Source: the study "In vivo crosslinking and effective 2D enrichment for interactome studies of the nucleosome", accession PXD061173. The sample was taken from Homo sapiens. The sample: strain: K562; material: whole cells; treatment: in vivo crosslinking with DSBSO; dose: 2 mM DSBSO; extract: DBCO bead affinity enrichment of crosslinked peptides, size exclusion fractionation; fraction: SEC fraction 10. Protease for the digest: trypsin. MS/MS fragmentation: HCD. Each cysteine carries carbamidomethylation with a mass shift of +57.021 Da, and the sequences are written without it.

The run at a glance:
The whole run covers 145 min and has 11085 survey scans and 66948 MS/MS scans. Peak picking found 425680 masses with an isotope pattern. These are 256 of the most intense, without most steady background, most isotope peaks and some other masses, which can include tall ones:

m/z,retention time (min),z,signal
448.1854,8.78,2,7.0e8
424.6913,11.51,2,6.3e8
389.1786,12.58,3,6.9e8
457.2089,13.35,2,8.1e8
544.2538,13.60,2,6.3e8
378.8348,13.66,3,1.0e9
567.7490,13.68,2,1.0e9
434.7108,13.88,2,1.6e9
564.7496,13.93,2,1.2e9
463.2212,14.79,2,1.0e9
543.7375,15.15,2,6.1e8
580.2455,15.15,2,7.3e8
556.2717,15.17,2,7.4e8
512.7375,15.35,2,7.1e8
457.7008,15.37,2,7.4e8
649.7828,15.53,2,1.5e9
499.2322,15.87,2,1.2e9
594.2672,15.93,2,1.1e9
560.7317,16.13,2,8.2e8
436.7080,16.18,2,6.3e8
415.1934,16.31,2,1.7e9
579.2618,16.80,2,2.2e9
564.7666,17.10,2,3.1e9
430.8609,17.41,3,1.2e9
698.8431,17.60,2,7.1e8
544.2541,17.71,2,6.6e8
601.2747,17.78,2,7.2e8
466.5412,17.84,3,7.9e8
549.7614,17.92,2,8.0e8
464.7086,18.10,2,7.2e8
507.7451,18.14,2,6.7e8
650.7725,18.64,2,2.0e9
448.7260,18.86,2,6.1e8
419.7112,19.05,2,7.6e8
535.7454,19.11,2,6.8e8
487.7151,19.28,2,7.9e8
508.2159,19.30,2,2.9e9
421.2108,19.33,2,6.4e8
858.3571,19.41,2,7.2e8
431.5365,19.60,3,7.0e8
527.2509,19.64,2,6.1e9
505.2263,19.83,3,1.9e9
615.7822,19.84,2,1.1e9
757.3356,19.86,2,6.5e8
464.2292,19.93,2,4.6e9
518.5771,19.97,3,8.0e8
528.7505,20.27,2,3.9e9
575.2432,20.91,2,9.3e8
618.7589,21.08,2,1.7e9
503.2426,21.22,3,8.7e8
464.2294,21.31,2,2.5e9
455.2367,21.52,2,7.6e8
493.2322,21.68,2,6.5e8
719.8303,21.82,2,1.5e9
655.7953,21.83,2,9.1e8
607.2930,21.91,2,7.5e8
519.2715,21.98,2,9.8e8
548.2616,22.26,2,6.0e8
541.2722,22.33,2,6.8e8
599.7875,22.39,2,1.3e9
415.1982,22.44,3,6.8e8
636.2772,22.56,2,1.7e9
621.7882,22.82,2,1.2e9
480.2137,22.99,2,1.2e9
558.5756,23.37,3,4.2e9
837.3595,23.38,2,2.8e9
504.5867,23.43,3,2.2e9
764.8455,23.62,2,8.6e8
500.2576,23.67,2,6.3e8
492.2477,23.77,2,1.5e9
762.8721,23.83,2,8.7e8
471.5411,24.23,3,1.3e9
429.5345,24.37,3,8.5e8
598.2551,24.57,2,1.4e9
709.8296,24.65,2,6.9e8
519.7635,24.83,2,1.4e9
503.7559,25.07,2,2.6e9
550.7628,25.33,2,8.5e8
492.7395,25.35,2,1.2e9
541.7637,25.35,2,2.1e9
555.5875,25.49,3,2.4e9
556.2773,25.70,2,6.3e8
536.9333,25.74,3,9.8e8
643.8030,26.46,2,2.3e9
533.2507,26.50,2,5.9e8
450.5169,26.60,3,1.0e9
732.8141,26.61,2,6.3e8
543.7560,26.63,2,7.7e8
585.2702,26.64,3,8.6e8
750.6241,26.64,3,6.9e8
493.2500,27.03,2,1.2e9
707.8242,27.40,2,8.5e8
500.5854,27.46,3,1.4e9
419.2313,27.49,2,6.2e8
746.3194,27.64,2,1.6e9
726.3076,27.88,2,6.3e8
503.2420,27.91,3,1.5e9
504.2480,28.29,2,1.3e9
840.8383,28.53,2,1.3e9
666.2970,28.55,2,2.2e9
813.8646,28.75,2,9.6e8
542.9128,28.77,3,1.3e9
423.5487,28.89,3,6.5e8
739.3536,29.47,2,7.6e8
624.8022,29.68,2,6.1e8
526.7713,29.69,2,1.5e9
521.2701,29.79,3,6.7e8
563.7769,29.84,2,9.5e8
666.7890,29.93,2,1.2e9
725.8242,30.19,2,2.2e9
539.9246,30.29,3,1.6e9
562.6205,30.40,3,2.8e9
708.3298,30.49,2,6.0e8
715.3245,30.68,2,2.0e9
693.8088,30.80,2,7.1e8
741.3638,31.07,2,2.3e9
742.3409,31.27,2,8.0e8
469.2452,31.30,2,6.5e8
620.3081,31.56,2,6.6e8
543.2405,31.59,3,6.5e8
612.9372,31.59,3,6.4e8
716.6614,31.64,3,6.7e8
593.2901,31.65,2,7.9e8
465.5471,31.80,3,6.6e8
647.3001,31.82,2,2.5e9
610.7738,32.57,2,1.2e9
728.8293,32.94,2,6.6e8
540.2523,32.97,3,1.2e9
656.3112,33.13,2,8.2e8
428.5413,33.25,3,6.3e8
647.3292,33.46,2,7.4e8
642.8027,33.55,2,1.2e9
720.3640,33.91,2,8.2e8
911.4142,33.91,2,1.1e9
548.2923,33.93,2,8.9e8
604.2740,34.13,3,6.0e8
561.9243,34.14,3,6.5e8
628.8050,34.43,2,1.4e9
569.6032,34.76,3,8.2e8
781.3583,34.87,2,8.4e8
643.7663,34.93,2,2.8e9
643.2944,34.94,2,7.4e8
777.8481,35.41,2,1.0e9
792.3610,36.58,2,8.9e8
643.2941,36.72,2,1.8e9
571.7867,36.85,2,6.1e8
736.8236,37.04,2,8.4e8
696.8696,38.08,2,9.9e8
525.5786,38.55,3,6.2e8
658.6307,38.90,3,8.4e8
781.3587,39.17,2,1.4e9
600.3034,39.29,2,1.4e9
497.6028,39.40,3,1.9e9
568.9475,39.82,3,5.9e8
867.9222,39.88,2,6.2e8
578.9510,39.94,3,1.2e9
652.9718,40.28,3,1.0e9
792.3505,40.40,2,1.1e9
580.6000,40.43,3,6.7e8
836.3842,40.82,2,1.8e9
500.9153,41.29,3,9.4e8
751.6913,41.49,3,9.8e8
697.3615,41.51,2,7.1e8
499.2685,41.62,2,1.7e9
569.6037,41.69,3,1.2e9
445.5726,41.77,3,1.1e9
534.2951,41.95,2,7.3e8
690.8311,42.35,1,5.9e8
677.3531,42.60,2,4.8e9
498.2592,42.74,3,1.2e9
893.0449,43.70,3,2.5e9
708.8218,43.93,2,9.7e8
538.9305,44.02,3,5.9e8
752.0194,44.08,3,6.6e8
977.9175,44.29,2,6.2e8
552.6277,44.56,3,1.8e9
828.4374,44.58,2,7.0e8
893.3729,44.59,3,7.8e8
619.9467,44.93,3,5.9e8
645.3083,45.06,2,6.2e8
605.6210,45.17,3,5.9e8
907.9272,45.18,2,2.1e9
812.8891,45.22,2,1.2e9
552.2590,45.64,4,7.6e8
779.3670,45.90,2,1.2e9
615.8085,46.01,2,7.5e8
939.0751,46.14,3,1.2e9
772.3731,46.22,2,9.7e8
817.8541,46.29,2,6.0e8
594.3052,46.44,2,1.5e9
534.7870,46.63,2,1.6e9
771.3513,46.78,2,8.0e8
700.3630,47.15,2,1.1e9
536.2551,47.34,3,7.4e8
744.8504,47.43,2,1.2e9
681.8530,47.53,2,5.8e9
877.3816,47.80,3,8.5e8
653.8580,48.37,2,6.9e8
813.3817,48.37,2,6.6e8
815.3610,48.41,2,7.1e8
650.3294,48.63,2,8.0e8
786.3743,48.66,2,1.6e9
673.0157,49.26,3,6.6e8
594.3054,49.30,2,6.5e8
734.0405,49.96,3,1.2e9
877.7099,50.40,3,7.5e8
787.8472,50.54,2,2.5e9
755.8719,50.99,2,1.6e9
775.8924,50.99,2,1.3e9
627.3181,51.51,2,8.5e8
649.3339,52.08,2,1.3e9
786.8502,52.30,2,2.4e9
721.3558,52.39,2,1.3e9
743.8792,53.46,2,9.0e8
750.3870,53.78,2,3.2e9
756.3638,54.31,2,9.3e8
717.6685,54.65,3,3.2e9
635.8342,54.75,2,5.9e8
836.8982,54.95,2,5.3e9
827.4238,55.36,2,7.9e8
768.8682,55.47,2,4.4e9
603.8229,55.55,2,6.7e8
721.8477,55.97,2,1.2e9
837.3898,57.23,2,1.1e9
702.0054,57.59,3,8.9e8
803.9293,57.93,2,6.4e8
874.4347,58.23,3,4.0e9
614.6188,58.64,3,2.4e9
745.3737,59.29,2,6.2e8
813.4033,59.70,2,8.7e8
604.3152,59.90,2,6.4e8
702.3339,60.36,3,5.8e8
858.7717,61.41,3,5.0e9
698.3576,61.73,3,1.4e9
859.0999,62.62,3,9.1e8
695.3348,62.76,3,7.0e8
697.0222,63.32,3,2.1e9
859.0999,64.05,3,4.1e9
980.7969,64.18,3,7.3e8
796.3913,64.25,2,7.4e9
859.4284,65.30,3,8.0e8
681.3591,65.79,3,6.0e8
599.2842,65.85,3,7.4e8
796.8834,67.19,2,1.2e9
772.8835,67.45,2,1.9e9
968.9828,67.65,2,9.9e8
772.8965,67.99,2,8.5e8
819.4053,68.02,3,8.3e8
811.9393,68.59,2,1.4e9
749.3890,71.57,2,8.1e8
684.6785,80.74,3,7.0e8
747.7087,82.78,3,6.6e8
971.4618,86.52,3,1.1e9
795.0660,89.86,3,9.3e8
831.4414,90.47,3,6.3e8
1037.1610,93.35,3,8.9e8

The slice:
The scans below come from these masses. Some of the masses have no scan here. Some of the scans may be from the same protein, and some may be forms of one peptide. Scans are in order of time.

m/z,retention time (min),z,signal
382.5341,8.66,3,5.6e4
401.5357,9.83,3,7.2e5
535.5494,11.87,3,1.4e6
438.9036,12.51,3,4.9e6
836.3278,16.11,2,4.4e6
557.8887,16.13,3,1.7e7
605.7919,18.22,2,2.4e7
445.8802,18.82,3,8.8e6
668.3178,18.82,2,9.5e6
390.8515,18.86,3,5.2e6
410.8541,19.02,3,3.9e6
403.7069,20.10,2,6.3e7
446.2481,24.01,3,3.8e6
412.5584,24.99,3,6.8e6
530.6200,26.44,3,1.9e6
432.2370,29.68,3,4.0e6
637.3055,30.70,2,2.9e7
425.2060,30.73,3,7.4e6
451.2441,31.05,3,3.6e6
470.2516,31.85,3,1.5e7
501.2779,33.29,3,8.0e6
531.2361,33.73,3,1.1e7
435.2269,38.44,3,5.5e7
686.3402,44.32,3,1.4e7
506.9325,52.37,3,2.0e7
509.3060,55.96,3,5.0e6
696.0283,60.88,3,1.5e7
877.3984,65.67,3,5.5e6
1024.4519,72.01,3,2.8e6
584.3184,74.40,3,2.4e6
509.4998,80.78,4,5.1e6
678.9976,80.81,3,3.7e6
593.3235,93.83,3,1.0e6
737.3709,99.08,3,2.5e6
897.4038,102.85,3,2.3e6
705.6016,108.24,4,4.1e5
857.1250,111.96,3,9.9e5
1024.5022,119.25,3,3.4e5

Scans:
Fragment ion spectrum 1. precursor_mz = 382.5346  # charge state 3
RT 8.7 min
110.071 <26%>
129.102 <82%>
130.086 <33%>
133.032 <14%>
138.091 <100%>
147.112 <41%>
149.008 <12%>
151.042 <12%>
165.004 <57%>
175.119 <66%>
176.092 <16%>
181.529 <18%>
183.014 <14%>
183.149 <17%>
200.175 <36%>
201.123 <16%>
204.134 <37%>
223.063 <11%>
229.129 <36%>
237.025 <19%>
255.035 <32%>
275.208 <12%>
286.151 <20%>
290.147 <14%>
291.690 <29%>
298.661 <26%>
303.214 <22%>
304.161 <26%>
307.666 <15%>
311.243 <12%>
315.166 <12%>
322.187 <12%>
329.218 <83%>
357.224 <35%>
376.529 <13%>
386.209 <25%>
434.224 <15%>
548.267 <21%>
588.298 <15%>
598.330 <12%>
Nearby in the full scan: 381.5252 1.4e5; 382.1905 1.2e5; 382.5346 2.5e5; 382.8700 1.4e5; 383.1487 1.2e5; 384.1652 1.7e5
Best candidate: RKSPENTEGK
Assignment confidence: probable, 90%
Source protein: High mobility group nucleosome-binding domain-containing protein 3 (HMGN3, Q15651)
Annotated peaks:
129.102 y1-H2O
147.112 y1
204.134 y2
130.086 y1-NH3
548.267 y5
434.224 y4
376.529 precursor-H2O+++
598.330 b5
315.166 y3-H2O

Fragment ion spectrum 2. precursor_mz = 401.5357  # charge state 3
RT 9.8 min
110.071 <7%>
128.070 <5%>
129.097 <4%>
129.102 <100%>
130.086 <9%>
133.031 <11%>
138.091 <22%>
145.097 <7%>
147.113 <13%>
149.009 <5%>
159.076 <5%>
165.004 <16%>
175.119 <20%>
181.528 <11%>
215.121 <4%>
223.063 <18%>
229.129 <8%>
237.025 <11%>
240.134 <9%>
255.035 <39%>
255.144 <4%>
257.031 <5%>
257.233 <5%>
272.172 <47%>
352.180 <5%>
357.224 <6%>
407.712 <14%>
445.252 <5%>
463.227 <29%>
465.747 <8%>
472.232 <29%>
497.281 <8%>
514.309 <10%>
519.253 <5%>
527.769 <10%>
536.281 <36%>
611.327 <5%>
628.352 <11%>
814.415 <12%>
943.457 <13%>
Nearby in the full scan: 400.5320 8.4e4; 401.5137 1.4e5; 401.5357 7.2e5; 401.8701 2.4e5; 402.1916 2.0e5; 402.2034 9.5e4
Best candidate: MKEGENNKPR
Assignment confidence: secure, 99%
Source protein: Chromobox protein homolog 5 (CBX5, P45973)
Annotated peaks:
272.172 y2
536.281 y9++
472.232 y8++
463.227 y8-H2O++
175.119 y1
407.712 y7++
943.457 y8
814.415 y7
628.352 y5
514.309 y4
527.769 y9-NH3++
497.281 y4-NH3
611.327 y5-NH3
255.144 y2-NH3

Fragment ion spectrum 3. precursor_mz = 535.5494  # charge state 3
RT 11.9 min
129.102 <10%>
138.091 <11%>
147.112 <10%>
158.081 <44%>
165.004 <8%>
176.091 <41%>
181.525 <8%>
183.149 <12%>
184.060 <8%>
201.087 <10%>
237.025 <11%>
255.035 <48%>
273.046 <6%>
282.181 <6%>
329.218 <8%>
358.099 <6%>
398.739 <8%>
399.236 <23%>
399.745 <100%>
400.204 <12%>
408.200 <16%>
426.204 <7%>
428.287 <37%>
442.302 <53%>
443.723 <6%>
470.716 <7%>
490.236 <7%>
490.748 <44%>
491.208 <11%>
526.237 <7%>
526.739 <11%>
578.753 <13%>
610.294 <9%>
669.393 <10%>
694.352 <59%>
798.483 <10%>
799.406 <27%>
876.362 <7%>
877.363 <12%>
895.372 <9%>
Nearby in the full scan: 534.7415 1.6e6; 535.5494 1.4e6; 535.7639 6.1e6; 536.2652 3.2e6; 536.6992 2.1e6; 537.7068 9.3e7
Best candidate: GSSGCSEAGGAGHEEGR
Assignment confidence: uncertain, 60%
Source protein: (E3-independent) E2 ubiquitin-conjugating enzyme (UBE2O, Q9C0C9), if the peptide is right
Annotated peaks:
578.753 y12++
526.237 y11-H2O++
470.716 y10++

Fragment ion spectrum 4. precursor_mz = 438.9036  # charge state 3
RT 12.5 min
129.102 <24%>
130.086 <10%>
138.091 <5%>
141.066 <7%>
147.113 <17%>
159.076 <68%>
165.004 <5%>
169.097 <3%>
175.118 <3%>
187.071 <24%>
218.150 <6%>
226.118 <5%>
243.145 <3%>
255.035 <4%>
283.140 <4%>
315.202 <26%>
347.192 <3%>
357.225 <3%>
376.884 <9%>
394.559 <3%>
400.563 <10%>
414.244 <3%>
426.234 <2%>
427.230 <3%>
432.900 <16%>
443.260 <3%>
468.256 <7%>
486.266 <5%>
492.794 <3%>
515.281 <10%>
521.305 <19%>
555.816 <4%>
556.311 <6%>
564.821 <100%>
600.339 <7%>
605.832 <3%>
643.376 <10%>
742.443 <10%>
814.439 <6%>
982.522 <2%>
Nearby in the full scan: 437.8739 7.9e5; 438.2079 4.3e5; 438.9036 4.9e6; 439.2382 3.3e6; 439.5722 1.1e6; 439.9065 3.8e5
Best candidate: DASGNKVKAEPAK
Assignment confidence: secure, 99%
Source protein: Phosphoglycerate kinase 1 (PGK1, P00558)
Annotated peaks:
564.821 y11++
159.076 a2
315.202 y3
187.071 b2
129.102 y1-H2O
521.305 y10++
147.113 y1
432.900 precursor-H2O+++
515.281 y5
130.086 y1-NH3
643.376 y6
400.563 y12+++
742.443 y7
376.884 y11+++
600.339 y12++
556.311 y11-NH3++
218.150 y2
555.816 y11-H2O++
492.794 y9++
427.230 b9-H2O++
169.097 internal PA
243.145 internal NK
426.234 y4-H2O

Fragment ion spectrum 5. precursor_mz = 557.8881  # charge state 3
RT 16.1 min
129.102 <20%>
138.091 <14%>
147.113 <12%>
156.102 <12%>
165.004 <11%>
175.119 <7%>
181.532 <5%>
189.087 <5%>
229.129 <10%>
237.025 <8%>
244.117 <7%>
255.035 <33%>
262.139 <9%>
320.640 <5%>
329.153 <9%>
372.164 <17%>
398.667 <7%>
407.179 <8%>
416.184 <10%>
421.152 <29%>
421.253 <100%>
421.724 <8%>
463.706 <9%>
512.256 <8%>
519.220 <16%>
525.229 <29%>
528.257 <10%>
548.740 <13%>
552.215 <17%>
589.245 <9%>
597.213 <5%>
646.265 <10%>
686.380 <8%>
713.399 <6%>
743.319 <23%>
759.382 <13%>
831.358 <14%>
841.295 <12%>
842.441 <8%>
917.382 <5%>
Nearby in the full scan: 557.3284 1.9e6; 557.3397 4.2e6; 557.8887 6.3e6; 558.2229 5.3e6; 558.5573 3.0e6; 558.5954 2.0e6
Best candidate: KFDHESSPGT[Phospho]DEDK
Assignment confidence: probable, 90%
Source protein: Peptidyl-prolyl cis-trans isomerase G (PPIG, Q13427)
Annotated peaks:
421.152 y7++
525.229 precursor-H3PO4+++
743.319 y7-H3PO4
129.102 y1-H2O
552.215 precursor-NH3+++
372.164 y7-H3PO4++
831.358 b7
147.113 y1
841.295 y7
646.265 y6-H3PO4
416.184 b7++
528.257 b4
589.245 y5-H3PO4
329.153 b5++
262.139 y2
407.179 b7-H2O++
320.640 b5-NH3++
917.382 y9-H3PO4

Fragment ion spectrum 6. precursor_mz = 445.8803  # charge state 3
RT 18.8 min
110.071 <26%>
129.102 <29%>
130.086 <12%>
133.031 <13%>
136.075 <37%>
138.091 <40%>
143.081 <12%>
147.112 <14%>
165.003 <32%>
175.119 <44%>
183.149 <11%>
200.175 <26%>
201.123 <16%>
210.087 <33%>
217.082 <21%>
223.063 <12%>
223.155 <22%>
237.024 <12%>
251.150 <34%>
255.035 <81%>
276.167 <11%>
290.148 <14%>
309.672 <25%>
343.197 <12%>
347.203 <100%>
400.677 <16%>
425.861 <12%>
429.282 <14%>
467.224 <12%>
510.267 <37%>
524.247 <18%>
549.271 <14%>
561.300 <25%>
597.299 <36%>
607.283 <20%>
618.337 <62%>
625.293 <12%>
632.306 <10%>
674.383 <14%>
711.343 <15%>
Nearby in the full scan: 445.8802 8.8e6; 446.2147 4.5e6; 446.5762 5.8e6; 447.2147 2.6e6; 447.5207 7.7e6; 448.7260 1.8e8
Best candidate: HLSEGTNSYATR
Assignment confidence: secure, 99%
Source protein: MORC family CW-type zinc finger protein 3 (MORC3, Q14149)
Annotated peaks:
347.203 y3
175.119 y1
136.075 immonium Y
510.267 y4
597.299 y5
251.150 b2
110.071 immonium H
223.155 a2
217.082 internal SE
607.283 b6-H2O
524.247 b5
201.123 internal LS
711.343 y6
290.148 y5-H2O++
467.224 b4
625.293 b6
276.167 y2

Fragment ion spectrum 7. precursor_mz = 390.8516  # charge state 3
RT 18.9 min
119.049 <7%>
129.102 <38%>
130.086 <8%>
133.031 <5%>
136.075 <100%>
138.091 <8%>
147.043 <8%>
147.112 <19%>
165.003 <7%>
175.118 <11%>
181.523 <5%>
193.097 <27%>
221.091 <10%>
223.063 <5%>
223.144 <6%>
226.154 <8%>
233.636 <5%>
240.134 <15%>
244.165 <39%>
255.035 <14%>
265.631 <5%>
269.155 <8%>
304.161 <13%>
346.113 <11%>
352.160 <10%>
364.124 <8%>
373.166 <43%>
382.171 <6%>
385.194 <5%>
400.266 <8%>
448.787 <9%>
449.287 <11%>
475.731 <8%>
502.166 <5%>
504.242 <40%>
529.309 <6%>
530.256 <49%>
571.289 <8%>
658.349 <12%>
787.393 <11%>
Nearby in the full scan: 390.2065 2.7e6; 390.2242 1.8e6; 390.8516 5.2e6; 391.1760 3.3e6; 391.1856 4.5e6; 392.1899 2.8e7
Best candidate: YGYEKPEER
Assignment confidence: secure, 99%
Source protein: Ubiquitin-conjugating enzyme E2 G1 (UBE2G1, P62253)
Annotated peaks:
136.075 immonium Y
530.256 y4
504.242 y8++
193.097 a2
304.161 y2
658.349 y5
175.118 y1
787.393 y6
221.091 b2
226.154 internal KP
475.731 y7++
385.194 y6-H2O++
265.631 y4++

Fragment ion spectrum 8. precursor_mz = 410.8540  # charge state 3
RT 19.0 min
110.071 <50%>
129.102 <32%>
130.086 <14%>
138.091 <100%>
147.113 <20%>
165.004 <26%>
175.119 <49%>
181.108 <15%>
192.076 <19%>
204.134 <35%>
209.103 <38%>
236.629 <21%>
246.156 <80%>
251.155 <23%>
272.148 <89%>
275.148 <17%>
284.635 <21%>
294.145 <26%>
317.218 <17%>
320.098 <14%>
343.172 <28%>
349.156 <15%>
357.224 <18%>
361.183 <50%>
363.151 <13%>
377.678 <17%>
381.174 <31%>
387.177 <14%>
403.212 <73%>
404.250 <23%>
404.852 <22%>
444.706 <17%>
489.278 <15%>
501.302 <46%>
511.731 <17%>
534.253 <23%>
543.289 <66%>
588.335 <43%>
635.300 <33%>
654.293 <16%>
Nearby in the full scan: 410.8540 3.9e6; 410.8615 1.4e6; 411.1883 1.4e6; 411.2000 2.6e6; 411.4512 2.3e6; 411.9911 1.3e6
Best candidate: AHYSHTMPMR
Assignment confidence: secure, 99%
Source protein: Neuron navigator 1 (NAV1, Q8NEY1)
Annotated peaks:
403.212 y3
110.071 immonium H
175.119 y1
209.103 b2
635.300 y5
534.253 y4
404.852 precursor-H2O+++
511.731 y8++
377.678 y6-H2O++
349.156 b6++
181.108 a2
387.177 y9+++

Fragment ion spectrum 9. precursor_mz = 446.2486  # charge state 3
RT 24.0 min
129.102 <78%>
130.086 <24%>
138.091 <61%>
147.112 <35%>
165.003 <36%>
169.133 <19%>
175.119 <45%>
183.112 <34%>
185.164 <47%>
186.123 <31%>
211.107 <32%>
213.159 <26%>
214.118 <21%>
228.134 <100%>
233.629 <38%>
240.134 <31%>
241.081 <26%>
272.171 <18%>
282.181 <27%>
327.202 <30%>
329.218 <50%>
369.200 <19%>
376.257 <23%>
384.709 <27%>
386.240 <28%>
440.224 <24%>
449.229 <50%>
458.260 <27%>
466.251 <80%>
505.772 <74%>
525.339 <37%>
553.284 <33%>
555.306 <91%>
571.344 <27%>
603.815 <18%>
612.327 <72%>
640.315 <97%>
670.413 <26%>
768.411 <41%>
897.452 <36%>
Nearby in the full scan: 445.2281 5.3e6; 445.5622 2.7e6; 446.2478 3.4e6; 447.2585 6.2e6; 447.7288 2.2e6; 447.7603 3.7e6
Best candidate: LNVLEKSSPGHR
Assignment confidence: secure, 99%
Source protein: Elongation factor 1-delta (EEF1D, P29692)
Annotated peaks:
228.134 b2
640.315 y6
555.306 y10++
466.251 y4
505.772 y9++
612.327 y11++
449.229 y8++
185.164 internal VL-CO
175.119 y1
768.411 y7
233.629 y4++
897.452 y8
553.284 y5
211.107 b2-NH3
186.123 internal NV-CO
327.202 b3
458.260 internal LEKS
384.709 y7++
213.159 internal VL
440.224 y8-H2O++
214.118 internal NV
369.200 y3
603.815 y11-NH3++

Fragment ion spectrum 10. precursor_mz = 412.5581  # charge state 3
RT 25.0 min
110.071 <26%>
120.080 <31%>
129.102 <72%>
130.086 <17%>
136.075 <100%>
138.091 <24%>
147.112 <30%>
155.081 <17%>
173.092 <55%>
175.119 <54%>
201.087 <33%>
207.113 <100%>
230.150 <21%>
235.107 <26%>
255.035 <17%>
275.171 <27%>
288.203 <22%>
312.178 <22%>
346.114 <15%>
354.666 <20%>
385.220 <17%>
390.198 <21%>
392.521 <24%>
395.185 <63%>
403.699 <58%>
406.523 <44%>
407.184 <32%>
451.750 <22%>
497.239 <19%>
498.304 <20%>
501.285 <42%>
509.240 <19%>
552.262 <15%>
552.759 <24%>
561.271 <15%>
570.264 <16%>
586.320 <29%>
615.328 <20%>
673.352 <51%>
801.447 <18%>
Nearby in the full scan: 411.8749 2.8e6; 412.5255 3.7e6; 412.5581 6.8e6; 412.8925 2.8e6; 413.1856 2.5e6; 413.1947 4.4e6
Best candidate: AYVTKSPVDAGK
Assignment confidence: secure, 99%
Source protein: Carboxymethylenebutenolidase homolog (CMBL, Q96DG6)
Annotated peaks:
207.113 a2
136.075 immonium Y
129.102 y1-H2O
673.352 y7
501.285 y10++
147.112 y1
586.320 y6
275.171 y3
235.107 b2
138.091 y3++
451.750 y9++
390.198 y4
801.447 y8
130.086 y1-NH3

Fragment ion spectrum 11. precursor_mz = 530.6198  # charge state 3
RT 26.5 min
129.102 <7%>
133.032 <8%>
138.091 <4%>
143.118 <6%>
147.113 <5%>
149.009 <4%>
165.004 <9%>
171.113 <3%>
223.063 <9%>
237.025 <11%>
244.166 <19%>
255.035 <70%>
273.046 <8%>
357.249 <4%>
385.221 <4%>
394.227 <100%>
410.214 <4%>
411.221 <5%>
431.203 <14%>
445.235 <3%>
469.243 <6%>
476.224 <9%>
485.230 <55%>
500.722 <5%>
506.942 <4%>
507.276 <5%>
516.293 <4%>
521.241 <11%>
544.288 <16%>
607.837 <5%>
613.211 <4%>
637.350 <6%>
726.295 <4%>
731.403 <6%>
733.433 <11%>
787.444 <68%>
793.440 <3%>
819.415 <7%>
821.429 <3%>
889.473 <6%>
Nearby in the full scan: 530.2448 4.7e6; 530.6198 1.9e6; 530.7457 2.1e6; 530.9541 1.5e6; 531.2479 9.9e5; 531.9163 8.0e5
Best candidate: APTTAAAAAAGVSSTKSK
Assignment confidence: uncertain, 60%
Source protein: Melanoma-associated antigen B2 (MAGEB2, O15479), if the peptide is right
Annotated peaks:
129.102 y1-H2O
637.350 y6
147.113 y1
507.276 y17+++ isotope
506.942 y17+++
793.440 y8

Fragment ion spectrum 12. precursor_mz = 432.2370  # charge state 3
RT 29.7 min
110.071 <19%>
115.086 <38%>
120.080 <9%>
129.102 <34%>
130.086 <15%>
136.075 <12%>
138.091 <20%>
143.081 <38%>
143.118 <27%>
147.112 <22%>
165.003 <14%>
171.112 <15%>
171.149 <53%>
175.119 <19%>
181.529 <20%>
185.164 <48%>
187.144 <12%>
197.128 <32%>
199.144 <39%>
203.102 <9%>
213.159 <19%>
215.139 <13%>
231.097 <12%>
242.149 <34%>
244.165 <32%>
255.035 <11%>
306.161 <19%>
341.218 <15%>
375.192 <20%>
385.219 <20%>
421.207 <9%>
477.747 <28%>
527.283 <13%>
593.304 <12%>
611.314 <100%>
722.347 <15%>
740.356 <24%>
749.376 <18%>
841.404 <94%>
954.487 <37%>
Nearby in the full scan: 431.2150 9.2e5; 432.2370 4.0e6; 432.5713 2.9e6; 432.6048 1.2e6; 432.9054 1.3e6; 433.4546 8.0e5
Best candidate: AAVVITEPEHTK
Assignment confidence: secure, 99%
Source protein: Protein RCC2 (RCC2, Q9P258)
Annotated peaks:
611.314 y5
841.404 y7
171.149 internal VV-CO
185.164 internal VI-CO
199.144 internal VV
143.081 b2
115.086 a2
954.487 y8
129.102 y1-H2O
242.149 b3
197.128 internal IT-H2O
477.747 y8++
143.118 internal AV-CO
740.356 y6
147.112 y1
385.219 y3
110.071 immonium H
213.159 internal VI
306.161 y5++
171.112 internal AV
722.347 y6-H2O
341.218 b4
130.086 y1-NH3
215.139 internal IT
527.283 y9++
593.304 y5-H2O
187.144 internal IT-CO
231.097 internal TE
203.102 internal TE-CO
421.207 y7++

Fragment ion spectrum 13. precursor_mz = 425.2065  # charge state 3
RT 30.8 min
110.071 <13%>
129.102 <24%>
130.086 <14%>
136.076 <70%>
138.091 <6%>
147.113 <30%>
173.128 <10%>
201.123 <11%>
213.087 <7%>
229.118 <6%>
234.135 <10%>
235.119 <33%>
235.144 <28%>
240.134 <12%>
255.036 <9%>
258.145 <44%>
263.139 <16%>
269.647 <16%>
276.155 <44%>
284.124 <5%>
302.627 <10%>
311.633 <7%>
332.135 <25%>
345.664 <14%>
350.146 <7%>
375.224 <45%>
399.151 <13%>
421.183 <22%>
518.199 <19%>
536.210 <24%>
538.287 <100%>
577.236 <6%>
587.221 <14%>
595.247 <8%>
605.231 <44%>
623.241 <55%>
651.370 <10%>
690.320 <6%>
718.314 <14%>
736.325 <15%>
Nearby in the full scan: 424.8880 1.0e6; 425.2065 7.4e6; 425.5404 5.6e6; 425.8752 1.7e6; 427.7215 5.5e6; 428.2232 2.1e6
Best candidate: HPDADSLYVEK
Assignment confidence: secure, 99%
Source protein: Tyrosine--tRNA ligase, cytoplasmic (YARS1, P54577)
Annotated peaks:
538.287 y4
136.076 immonium Y
623.241 b6
375.224 y3
258.145 y2-H2O
276.155 y2
605.231 b6-H2O
235.119 b2
147.113 y1
235.144 internal YV-CO
332.135 b3-H2O
536.210 b5
129.102 y1-H2O
421.183 b4
518.199 b5-H2O
263.139 internal YV
269.647 y4++
736.325 b7
718.314 b7-H2O
130.086 y1-NH3
110.071 immonium H
399.151 internal PDAD
201.123 internal SL
651.370 y5
173.128 internal SL-CO
595.247 a6
213.087 internal PD
350.146 b3
229.118 internal VE
284.124 internal PDA

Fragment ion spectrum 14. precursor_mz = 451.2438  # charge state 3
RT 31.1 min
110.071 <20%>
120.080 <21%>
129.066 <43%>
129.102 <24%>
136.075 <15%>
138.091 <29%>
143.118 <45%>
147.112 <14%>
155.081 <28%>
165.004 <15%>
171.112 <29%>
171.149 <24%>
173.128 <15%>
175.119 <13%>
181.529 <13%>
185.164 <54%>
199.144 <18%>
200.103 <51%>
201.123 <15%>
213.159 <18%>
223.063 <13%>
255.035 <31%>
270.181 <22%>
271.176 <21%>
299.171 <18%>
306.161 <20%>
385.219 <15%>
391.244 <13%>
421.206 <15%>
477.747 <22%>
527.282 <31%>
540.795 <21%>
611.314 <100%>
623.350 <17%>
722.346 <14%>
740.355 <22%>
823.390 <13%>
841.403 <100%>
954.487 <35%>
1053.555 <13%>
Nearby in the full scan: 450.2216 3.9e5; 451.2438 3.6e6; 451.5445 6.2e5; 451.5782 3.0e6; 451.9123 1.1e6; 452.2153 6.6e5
Relative to scan 12, this peptide measures about 57.02 Da heavier. Recurring here: that scan's y5, y5++, y6, y7, y7++, y8, y8++ and y9++. Shifted by that mass: that scan's b2 to 200.103 (b3 here), b3 to 299.171 (b4 here).
Best candidate: GAAVVITEPEHTK
Assignment confidence: secure, 99%
Source protein: Protein RCC2 (RCC2, Q9P258)
Annotated peaks:
841.403 y7
611.314 y5
185.164 internal VI-CO
200.103 b3
143.118 internal AV-CO
129.066 b2
954.487 y8
527.282 y9++
171.112 internal AV
129.102 y1-H2O
171.149 internal VV-CO
740.355 y6
477.747 y8++
270.181 internal AVV
271.176 a4
306.161 y5++
110.071 immonium H
213.159 internal VI
299.171 b4
199.144 internal VV
385.219 y3
421.206 y7++
722.346 y6-H2O
147.112 y1
823.390 y7-H2O
1053.555 y9

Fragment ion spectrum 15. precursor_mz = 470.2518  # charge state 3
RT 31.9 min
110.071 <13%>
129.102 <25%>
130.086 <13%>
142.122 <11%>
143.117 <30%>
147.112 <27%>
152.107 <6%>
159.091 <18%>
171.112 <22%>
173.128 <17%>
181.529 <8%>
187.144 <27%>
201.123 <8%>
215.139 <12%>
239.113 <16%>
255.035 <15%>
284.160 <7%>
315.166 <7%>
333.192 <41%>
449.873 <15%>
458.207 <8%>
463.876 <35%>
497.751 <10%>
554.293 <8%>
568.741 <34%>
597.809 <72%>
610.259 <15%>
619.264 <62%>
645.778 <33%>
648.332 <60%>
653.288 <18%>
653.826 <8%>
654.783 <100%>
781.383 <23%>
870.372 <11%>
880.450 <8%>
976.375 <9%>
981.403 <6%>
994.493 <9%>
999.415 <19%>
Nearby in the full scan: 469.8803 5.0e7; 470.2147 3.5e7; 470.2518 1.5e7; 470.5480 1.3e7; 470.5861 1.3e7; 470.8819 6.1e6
Best candidate: LTSLNVKYNNDK
Assignment confidence: secure, 99%
Source protein: Polypyrimidine tract-binding protein 1 (PTBP1, P26599) (or a close relative)
Annotated peaks:
597.809 y10++
648.332 y11++
147.112 y1
187.144 a2
129.102 y1-H2O
781.383 y6
653.288 y5
130.086 y1-NH3
215.139 b2
497.751 y8++
994.493 y8
554.293 y9++
880.450 y7
315.166 internal SLN
284.160 b3-H2O

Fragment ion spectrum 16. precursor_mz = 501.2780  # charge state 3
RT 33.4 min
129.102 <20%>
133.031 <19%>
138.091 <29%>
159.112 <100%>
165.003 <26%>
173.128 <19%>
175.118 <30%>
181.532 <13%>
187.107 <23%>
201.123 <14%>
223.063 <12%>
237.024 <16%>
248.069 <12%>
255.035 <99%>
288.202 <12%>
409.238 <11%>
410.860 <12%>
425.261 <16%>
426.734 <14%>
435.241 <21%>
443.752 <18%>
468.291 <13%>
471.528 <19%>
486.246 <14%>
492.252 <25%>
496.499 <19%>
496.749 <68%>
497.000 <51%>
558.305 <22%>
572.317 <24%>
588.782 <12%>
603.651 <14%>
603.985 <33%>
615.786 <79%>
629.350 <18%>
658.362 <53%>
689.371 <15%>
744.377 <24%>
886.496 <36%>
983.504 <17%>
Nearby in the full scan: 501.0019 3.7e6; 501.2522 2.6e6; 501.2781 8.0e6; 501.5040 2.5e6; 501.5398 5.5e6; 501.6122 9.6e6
Best candidate: SVSLTGAPESVQKAK
Assignment confidence: uncertain, 60%
Source protein: Far upstream element-binding protein 2 (KHSRP, Q92945), if the peptide is right
Annotated peaks:
159.112 a2
658.362 y13++
886.496 y8
187.107 b2
558.305 y11++
435.241 y8-NH3++
129.102 y1-H2O
443.752 y8++
201.123 y2-NH3

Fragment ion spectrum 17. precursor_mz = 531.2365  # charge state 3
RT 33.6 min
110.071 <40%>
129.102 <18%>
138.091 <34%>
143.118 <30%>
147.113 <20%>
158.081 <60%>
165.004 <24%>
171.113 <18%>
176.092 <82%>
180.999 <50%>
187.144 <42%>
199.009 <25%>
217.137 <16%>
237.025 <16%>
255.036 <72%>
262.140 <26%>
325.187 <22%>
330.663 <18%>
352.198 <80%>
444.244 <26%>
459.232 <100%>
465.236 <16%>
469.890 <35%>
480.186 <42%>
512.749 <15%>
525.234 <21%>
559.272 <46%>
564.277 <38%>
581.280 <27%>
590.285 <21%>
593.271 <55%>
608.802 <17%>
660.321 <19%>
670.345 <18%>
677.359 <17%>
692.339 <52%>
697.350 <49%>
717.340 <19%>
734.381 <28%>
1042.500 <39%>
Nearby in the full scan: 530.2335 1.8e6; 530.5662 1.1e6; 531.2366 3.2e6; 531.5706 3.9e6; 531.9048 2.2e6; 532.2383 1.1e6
Best candidate: unknown

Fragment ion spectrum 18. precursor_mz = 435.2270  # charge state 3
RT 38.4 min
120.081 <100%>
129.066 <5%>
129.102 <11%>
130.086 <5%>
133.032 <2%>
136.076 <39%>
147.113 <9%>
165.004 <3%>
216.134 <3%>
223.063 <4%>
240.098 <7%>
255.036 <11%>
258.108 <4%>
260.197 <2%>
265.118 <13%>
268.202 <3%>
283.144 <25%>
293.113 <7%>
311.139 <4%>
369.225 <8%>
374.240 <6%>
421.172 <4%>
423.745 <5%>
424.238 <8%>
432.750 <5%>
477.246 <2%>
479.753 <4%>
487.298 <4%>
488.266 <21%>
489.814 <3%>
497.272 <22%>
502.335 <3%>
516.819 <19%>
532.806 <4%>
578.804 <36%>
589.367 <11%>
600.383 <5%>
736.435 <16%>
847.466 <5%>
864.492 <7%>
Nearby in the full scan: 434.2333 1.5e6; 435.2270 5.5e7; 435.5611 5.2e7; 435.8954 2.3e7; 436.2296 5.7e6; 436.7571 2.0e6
Best candidate: FYEQFSKNIK
Assignment confidence: secure, 99%
Source protein: Heat shock protein HSP 90-alpha (HSP90AA1, P07900)
Annotated peaks:
120.081 immonium F
136.076 immonium Y
578.804 y9++
283.144 a2
497.272 y8++
488.266 y8-H2O++
736.435 y6
265.118 internal YE-CO
589.367 y5
129.102 y1-H2O
147.113 y1
424.238 y7-NH3++
293.113 internal YE
240.098 internal EQ-H2O
864.492 y7
374.240 y3
130.086 y1-NH3
847.466 y7-NH3
432.750 y7++
423.745 y7-H2O++
311.139 b2
258.108 internal EQ
421.172 internal YEQ
502.335 y4
216.134 internal SK
477.246 internal FSKN
260.197 y2

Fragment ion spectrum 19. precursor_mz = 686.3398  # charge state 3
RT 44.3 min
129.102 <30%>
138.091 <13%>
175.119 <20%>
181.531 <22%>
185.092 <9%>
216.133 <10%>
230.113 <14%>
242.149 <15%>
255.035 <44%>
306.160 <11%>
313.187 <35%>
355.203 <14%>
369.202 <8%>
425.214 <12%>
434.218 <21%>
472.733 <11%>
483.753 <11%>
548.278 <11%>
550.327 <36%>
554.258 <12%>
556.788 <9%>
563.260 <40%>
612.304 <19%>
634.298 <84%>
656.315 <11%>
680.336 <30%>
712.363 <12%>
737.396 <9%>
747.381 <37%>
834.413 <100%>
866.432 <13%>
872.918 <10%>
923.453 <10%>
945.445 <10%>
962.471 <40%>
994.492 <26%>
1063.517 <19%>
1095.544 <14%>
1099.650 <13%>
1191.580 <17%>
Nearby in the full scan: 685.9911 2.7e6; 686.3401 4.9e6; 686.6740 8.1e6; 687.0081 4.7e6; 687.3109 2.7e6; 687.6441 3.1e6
Best candidate: PSKPGGNVEGATQSLAEQMR
Assignment confidence: secure, 99%
Source protein: Sequestosome-1 (SQSTM1, Q13501)
Annotated peaks:
834.413 y7
634.298 y5
563.260 y4
962.471 y8
747.381 y6
313.187 b3
680.336 precursor-H2O+++
994.492 b11
434.218 y3
175.119 y1
612.304 b13++
1063.517 y9
1191.580 y11
230.113 internal TQ
1095.544 b12
866.432 b9
712.363 b15++
554.258 internal PGGNVE
425.214 internal PGGNV
472.733 y8-H2O++
548.278 b12++
306.160 y2
945.445 y8-NH3
923.453 b10
872.918 y17++
216.133 internal SK
737.396 b8
185.092 b2
369.202 b8++

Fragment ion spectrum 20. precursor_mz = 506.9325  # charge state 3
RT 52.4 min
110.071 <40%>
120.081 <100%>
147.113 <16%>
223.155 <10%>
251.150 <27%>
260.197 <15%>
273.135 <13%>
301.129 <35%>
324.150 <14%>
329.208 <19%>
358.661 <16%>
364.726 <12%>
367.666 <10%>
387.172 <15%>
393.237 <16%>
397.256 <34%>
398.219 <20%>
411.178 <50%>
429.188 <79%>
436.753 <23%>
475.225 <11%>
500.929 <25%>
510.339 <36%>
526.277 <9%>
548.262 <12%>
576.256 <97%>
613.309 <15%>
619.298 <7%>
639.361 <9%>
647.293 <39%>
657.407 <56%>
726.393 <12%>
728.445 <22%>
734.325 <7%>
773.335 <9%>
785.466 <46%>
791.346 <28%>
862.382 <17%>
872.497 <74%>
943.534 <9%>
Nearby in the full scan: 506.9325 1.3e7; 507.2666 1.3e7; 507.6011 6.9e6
Best candidate: HYQFASGAFLHIK
Assignment confidence: secure, 99%
Source protein: Programmed cell death 6-interacting protein (PDCD6IP, Q8WUM4)
Annotated peaks:
120.081 immonium F
576.256 b4
429.188 b3
872.497 y8
657.407 y5
411.178 b3-H2O
785.466 y7
110.071 immonium H
647.293 b5
510.339 y4
301.129 b2
397.256 y3
791.346 b7
251.150 internal LH
500.929 precursor-H2O+++
436.753 y8++
728.445 y6
398.219 internal FLH
329.208 y5++
862.382 b8
358.661 b6-H2O++
393.237 y7++
147.113 y1
387.172 b7-H2O++
260.197 y2
324.150 b5++
273.135 a2
548.262 a4
364.726 y6++
367.666 b6++
223.155 internal LH-CO
773.335 b7-H2O
943.534 y9
734.325 b6
619.298 a5

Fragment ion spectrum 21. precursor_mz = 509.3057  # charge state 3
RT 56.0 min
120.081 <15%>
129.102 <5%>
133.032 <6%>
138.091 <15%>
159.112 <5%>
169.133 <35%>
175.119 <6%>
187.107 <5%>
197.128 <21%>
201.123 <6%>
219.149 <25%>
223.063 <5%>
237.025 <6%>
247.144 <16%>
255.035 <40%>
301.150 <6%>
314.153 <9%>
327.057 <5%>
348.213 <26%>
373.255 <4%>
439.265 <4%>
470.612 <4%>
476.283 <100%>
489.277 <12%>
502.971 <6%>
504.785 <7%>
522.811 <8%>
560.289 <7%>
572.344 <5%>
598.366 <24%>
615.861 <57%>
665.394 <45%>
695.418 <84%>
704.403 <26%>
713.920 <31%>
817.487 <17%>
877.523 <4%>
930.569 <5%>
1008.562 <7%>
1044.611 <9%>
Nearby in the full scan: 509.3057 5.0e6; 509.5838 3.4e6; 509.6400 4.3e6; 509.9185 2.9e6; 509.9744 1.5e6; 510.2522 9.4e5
Best candidate: VPVSVNLLSKNLSR
Assignment confidence: secure, 99%
Source protein: Ribosomal L1 domain-containing protein 1 (RSL1D1, O76021)
Annotated peaks:
476.283 y13+++
615.861 y11++
665.394 y12++
169.133 a2
713.920 y13++
704.403 y6
197.128 b2
817.487 y7
489.277 y4
1044.611 y9
522.811 y9++
175.119 y1
301.150 internal SVN
930.569 y8
572.344 y10++

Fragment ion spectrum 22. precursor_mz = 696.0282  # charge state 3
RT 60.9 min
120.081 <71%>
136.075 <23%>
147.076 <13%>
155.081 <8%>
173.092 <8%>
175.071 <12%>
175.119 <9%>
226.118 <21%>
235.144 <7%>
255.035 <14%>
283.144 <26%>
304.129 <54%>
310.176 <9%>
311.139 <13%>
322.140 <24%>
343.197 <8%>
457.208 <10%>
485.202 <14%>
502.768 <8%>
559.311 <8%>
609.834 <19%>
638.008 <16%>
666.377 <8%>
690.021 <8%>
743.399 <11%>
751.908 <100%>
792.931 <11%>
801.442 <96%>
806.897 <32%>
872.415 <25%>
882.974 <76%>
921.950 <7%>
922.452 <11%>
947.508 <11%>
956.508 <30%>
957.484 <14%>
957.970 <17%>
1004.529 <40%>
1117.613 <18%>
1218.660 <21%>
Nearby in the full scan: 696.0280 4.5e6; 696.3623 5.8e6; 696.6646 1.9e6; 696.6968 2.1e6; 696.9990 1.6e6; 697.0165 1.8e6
Best candidate: SSFYVNGLTLGGQKCSVIR
Assignment confidence: secure, 99%
Source protein: Profilin-1 (PFN1, P07737)
Annotated peaks:
751.908 y14++
801.442 y15++
882.974 y16++
120.081 immonium F
304.129 b3-H2O
1004.529 y9
806.897 b15++
956.508 y17++
283.144 internal FY-CO
322.140 b3
136.075 immonium Y
1218.660 y11
609.834 y11++
1117.613 y10
638.008 y17+++
485.202 b4
311.139 internal FY
147.076 a2
175.071 b2
792.931 y15-NH3++
743.399 y14-NH3++
947.508 y8
457.208 a4
175.119 y1
502.768 y9++
666.377 y12++
559.311 y10++
690.021 precursor-H2O+++

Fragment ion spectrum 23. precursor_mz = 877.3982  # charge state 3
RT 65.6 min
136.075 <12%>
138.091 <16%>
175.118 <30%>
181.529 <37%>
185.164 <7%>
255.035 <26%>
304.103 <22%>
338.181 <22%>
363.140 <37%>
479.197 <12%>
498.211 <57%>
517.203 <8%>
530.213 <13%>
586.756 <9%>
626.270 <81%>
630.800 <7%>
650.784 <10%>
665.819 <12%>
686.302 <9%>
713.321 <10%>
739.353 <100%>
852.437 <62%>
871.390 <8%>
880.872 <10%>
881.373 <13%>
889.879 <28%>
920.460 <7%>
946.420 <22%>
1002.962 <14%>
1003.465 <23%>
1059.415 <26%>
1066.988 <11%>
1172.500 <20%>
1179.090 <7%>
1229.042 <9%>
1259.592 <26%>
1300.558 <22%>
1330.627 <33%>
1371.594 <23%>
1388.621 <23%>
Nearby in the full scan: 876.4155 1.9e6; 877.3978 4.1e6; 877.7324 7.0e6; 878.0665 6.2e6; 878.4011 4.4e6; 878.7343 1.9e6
Best candidate: none found

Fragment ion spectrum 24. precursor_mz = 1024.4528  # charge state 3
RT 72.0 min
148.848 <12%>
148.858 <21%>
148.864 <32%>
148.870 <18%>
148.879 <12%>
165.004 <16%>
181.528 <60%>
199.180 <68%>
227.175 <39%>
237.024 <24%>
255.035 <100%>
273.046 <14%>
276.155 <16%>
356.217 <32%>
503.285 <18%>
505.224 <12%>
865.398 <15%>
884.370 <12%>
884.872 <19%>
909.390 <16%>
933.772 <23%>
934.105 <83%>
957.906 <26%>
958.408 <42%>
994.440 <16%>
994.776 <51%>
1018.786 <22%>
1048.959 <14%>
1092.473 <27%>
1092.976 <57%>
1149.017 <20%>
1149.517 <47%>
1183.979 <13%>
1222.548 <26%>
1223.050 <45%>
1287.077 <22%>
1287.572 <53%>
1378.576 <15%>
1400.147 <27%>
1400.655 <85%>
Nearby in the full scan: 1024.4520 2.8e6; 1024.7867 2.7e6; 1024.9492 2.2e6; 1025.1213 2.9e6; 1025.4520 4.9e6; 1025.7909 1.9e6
Best candidate: unknown

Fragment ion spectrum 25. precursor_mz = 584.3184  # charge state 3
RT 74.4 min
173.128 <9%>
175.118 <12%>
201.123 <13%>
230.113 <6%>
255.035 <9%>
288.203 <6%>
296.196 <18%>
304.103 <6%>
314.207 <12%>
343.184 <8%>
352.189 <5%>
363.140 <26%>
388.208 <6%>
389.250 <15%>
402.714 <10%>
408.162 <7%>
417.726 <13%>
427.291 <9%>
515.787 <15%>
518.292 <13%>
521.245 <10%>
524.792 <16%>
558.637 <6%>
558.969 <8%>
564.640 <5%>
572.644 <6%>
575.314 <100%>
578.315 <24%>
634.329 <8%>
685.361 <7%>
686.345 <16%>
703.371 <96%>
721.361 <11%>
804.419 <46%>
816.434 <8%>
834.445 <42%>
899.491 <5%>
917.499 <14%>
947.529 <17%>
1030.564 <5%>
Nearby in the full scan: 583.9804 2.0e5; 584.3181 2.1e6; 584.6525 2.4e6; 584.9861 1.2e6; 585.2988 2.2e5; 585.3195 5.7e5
Best candidate: not identified

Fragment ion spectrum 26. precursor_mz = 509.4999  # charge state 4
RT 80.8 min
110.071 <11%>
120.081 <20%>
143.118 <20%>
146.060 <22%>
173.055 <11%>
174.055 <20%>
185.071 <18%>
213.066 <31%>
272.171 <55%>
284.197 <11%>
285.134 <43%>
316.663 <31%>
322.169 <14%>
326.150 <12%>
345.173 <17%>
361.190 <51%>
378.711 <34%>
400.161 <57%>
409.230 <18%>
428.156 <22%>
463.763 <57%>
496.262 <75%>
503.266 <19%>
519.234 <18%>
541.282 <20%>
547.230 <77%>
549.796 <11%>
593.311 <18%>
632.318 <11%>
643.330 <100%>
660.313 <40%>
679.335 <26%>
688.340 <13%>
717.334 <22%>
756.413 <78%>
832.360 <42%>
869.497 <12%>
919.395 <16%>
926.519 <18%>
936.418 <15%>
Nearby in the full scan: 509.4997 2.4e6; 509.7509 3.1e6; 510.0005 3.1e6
Best candidate: FHDFLGDSW[Trp->Kynurenin]GILFSHPR
Assignment confidence: probable, 90%
Source protein: Peroxiredoxin-6 (PRDX6, P30041)
Annotated peaks:
643.330 y5
756.413 y6
547.230 b4
496.262 y4
400.161 b3
463.763 y8++
272.171 y2
285.134 b2
832.360 b7
660.313 b5
378.711 y6++
679.335 y12-H2O++
717.334 b6
120.081 immonium F
926.519 y8
409.230 y3
593.311 y10-H2O++
519.234 a4
919.395 b8
322.169 y5++
688.340 y12++
869.497 y7
110.071 immonium H
632.318 a5
173.055 internal GD
549.796 y9-H2O++
284.197 internal GIL

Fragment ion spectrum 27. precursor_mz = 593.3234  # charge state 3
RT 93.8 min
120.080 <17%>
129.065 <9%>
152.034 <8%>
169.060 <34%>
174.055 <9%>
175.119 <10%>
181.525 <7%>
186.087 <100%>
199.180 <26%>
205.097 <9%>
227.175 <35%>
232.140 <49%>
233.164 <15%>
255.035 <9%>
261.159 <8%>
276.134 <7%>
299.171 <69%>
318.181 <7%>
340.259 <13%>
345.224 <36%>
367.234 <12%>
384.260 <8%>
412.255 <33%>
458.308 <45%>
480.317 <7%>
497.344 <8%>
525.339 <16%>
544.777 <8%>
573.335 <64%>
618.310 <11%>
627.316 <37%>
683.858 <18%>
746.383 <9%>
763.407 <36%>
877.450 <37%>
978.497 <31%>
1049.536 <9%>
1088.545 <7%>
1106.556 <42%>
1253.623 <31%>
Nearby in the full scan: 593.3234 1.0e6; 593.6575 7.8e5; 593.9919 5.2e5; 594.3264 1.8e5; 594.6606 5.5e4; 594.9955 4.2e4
Best candidate: GQLLIFGATNW[Trp->Kynurenin]DLIGR
Assignment confidence: probable, 90%
Source protein: Protein RCC2 (RCC2, Q9P258)
Annotated peaks:
186.087 b2
299.171 b3
573.335 y5
232.140 y2
458.308 y4
1106.556 y10
877.450 y7
627.316 y11++
345.224 y3
763.407 y6
227.175 internal LL
169.060 b2-NH3
412.255 b4
1253.623 y11
978.497 y8
199.180 internal LL-CO
683.858 y12++
120.080 immonium F
525.339 b5
233.164 internal IF-CO
340.259 internal LLI
618.310 y11-H2O++
175.119 y1
746.383 y6-NH3
129.065 internal GA
1049.536 y9
205.097 internal FG
261.159 internal IF
497.344 a5
544.777 y10-H2O++
384.260 a4
1088.545 y10-H2O
276.134 internal FGA
318.181 internal IFG

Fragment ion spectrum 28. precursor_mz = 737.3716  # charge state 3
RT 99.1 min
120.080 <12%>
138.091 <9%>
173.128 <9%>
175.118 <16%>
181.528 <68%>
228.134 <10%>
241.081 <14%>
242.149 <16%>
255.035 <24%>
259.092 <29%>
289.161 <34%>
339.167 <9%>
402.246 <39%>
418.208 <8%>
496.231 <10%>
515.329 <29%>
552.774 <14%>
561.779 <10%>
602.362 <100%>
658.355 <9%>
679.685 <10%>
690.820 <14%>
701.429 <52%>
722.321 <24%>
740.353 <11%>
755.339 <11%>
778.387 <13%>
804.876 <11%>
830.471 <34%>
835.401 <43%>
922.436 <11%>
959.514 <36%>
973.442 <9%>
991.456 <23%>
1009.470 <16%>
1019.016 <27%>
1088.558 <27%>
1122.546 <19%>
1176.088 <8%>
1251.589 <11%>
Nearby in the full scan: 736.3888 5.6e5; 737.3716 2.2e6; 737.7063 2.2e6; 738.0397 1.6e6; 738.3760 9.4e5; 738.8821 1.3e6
Best candidate: no reliable match

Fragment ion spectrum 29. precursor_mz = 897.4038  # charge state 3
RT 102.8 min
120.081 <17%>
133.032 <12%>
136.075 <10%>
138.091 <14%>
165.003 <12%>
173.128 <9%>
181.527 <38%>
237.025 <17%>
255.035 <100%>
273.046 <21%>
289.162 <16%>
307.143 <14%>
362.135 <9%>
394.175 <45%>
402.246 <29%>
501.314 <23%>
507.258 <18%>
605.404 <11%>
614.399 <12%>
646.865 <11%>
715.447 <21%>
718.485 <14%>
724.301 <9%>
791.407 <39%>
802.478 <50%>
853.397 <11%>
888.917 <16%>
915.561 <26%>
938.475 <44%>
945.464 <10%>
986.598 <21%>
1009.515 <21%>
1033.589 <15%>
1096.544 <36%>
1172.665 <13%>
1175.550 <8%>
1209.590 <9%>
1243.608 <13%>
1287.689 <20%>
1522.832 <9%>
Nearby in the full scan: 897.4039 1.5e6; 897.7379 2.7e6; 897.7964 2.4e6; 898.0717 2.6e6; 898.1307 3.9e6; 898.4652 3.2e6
Best candidate: none found

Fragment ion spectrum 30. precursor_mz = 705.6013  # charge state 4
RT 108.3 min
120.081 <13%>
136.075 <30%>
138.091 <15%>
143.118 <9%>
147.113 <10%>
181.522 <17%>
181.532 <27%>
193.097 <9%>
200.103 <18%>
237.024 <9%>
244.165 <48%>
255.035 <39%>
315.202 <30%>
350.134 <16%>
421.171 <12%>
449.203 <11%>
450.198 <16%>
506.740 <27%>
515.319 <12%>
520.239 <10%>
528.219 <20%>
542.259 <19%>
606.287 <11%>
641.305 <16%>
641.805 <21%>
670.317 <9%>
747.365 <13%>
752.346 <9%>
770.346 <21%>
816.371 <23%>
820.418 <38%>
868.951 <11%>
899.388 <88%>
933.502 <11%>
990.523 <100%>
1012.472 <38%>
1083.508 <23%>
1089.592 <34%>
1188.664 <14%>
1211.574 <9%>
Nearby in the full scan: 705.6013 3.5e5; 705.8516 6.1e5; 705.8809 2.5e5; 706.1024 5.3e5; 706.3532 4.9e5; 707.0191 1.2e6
Best candidate: DGHFALEELAQAGYEVVGLDW[Trp->Kynurenin]TVAPK
Assignment confidence: probable, 85%
Source protein: Uroporphyrinogen decarboxylase (UROD, P06132)
Annotated peaks:
990.523 y9
899.388 b8
244.165 y2
820.418 y7
1012.472 b9
1089.592 y10
315.202 y3
136.075 immonium Y
506.740 b9++
1083.508 b10
816.371 b15++
641.805 b12++
770.346 b7
528.219 b5
542.259 b10++
200.103 internal AQ
641.305 b6
450.198 b8++
350.134 internal GYE
1188.664 y11
120.081 immonium F
421.171 internal AGYE
515.319 y5
449.203 internal GYEV
606.287 b11++
933.502 y8
868.951 y16++
147.113 y1
520.239 internal LDW[Trp->Kynurenin]T
1211.574 b11
670.317 b13++

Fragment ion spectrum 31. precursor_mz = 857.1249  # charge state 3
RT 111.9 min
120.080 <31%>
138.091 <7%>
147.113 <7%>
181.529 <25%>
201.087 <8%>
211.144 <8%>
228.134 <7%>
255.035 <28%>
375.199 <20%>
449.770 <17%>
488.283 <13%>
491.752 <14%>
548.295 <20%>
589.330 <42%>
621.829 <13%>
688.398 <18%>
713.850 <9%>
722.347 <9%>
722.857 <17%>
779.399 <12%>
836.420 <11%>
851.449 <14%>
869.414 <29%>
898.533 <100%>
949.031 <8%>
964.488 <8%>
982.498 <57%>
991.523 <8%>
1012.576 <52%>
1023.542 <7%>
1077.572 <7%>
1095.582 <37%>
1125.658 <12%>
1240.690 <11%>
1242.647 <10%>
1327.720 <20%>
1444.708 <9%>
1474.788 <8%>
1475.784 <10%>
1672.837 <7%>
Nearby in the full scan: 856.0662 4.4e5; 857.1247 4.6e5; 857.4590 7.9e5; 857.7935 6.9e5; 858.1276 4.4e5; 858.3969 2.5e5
Best candidate: ESHPATVFILFSDLNPLVTLGGNK
Assignment confidence: secure, 99%
Source protein: NAD-capped RNA hydrolase NUDT12 (NUDT12, Q9BQG2)
Annotated peaks:
898.533 y9
982.498 b9
1012.576 y10
589.330 y6
1095.582 b10
120.080 immonium F
869.414 b8
375.199 y4
548.295 b10++
1327.720 y13
688.398 y7
722.857 b13++
449.770 y9++
851.449 precursor-NH3+++
491.752 b9++
488.283 y5
621.829 b11++
1125.658 y11
779.399 b14++
836.420 b15++
1240.690 y12
1475.784 y14 isotope
1242.647 b11
1444.708 b13
722.347 b7
713.850 b13-H2O++
1474.788 y14
964.488 b9-H2O
211.144 internal PL
228.134 internal LN
147.113 y1
1077.572 b10-H2O

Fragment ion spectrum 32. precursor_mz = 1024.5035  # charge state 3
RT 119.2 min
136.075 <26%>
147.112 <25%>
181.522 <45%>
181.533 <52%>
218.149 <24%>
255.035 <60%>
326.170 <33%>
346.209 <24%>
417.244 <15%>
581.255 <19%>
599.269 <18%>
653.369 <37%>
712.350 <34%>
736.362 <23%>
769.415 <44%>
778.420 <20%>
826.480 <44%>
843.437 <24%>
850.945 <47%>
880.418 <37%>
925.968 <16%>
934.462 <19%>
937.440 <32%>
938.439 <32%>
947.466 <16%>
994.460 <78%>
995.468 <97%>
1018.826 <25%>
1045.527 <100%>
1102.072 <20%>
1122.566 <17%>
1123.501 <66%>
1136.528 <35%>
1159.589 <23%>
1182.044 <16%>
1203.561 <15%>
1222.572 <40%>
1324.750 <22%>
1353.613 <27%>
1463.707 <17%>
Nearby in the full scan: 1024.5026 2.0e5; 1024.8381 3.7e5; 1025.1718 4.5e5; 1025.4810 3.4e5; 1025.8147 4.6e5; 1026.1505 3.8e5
Best candidate: VPLIGFAGAPWTLMTYMVEGGGSSTMAQAK
Assignment confidence: probable, 90%
Source protein: Uroporphyrinogen decarboxylase (UROD, P06132)
Annotated peaks:
995.468 y11 isotope
994.460 y11
1123.501 y12
826.480 b9
1222.572 y13
880.418 y9
938.439 y10 isotope
937.440 y10
1353.613 y14
136.075 immonium Y
1018.826 precursor-NH3+++
147.112 y1
346.209 y3
218.149 y2
736.362 y7
417.244 y4

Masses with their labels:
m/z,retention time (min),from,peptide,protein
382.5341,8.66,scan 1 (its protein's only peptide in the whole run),RKSPENTEGK,HMGN3 (rests on one peptide)
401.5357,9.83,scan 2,MKEGENNKPR,CBX5
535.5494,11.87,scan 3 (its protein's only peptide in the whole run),GSSGCSEAGGAGHEEGR (uncertain),"UBE2O, if the peptide is right (rests on one peptide)"
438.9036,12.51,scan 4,DASGNKVKAEPAK,PGK1
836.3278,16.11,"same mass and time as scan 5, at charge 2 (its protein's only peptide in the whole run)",KFDHESSPGT[Phospho]DEDK,PPIG (rests on one peptide)
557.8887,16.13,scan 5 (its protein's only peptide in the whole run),KFDHESSPGT[Phospho]DEDK,PPIG (rests on one peptide)
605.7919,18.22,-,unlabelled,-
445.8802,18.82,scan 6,HLSEGTNSYATR,MORC3
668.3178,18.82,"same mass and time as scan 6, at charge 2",HLSEGTNSYATR,MORC3
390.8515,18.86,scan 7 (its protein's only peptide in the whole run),YGYEKPEER,UBE2G1 (rests on one peptide)
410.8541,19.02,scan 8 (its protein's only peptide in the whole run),AHYSHTMPMR,NAV1 (rests on one peptide)
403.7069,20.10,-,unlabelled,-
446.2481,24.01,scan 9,LNVLEKSSPGHR,EEF1D
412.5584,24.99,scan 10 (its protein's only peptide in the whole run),AYVTKSPVDAGK,CMBL (rests on one peptide)
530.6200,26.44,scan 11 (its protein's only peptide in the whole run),APTTAAAAAAGVSSTKSK (uncertain),"MAGEB2, if the peptide is right (rests on one peptide)"
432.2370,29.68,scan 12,AAVVITEPEHTK,RCC2
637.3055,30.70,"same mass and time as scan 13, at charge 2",HPDADSLYVEK,YARS1
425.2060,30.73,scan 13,HPDADSLYVEK,YARS1
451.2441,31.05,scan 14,GAAVVITEPEHTK,RCC2
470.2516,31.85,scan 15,LTSLNVKYNNDK,PTBP1 (or a close relative)
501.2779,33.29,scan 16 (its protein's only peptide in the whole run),SVSLTGAPESVQKAK (uncertain),"KHSRP, if the peptide is right (rests on one peptide)"
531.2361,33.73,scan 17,unlabelled,-
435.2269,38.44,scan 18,FYEQFSKNIK,HSP90AA1
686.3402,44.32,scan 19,PSKPGGNVEGATQSLAEQMR,SQSTM1
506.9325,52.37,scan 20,HYQFASGAFLHIK,PDCD6IP
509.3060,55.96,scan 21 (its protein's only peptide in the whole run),VPVSVNLLSKNLSR,RSL1D1 (rests on one peptide)
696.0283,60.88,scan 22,SSFYVNGLTLGGQKCSVIR,PFN1
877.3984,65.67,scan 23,unlabelled,-
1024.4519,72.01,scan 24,unlabelled,-
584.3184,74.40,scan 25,unlabelled,-
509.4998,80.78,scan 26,FHDFLGDSW[Trp->Kynurenin]GILFSHPR,PRDX6
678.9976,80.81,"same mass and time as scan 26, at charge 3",FHDFLGDSW[Trp->Kynurenin]GILFSHPR,PRDX6
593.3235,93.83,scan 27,GQLLIFGATNW[Trp->Kynurenin]DLIGR,RCC2
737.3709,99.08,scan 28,unlabelled,-
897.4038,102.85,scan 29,unlabelled,-
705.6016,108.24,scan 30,DGHFALEELAQAGYEVVGLDW[Trp->Kynurenin]TVAPK,UROD
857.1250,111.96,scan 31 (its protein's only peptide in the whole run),ESHPATVFILFSDLNPLVTLGGNK,NUDT12 (rests on one peptide)
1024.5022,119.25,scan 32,VPLIGFAGAPWTLMTYMVEGGGSSTMAQAK,UROD

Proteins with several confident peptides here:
- Scans 12, 14 and 27: 3 peptides of Protein RCC2 (RCC2, Q9P258). These scans cover residues 80-92 and 104-119 of its 522 residues.
- Scans 30 and 32: 2 peptides of Uroporphyrinogen decarboxylase (UROD, P06132). These scans cover residues 149-178 and 264-289 of its 367 residues.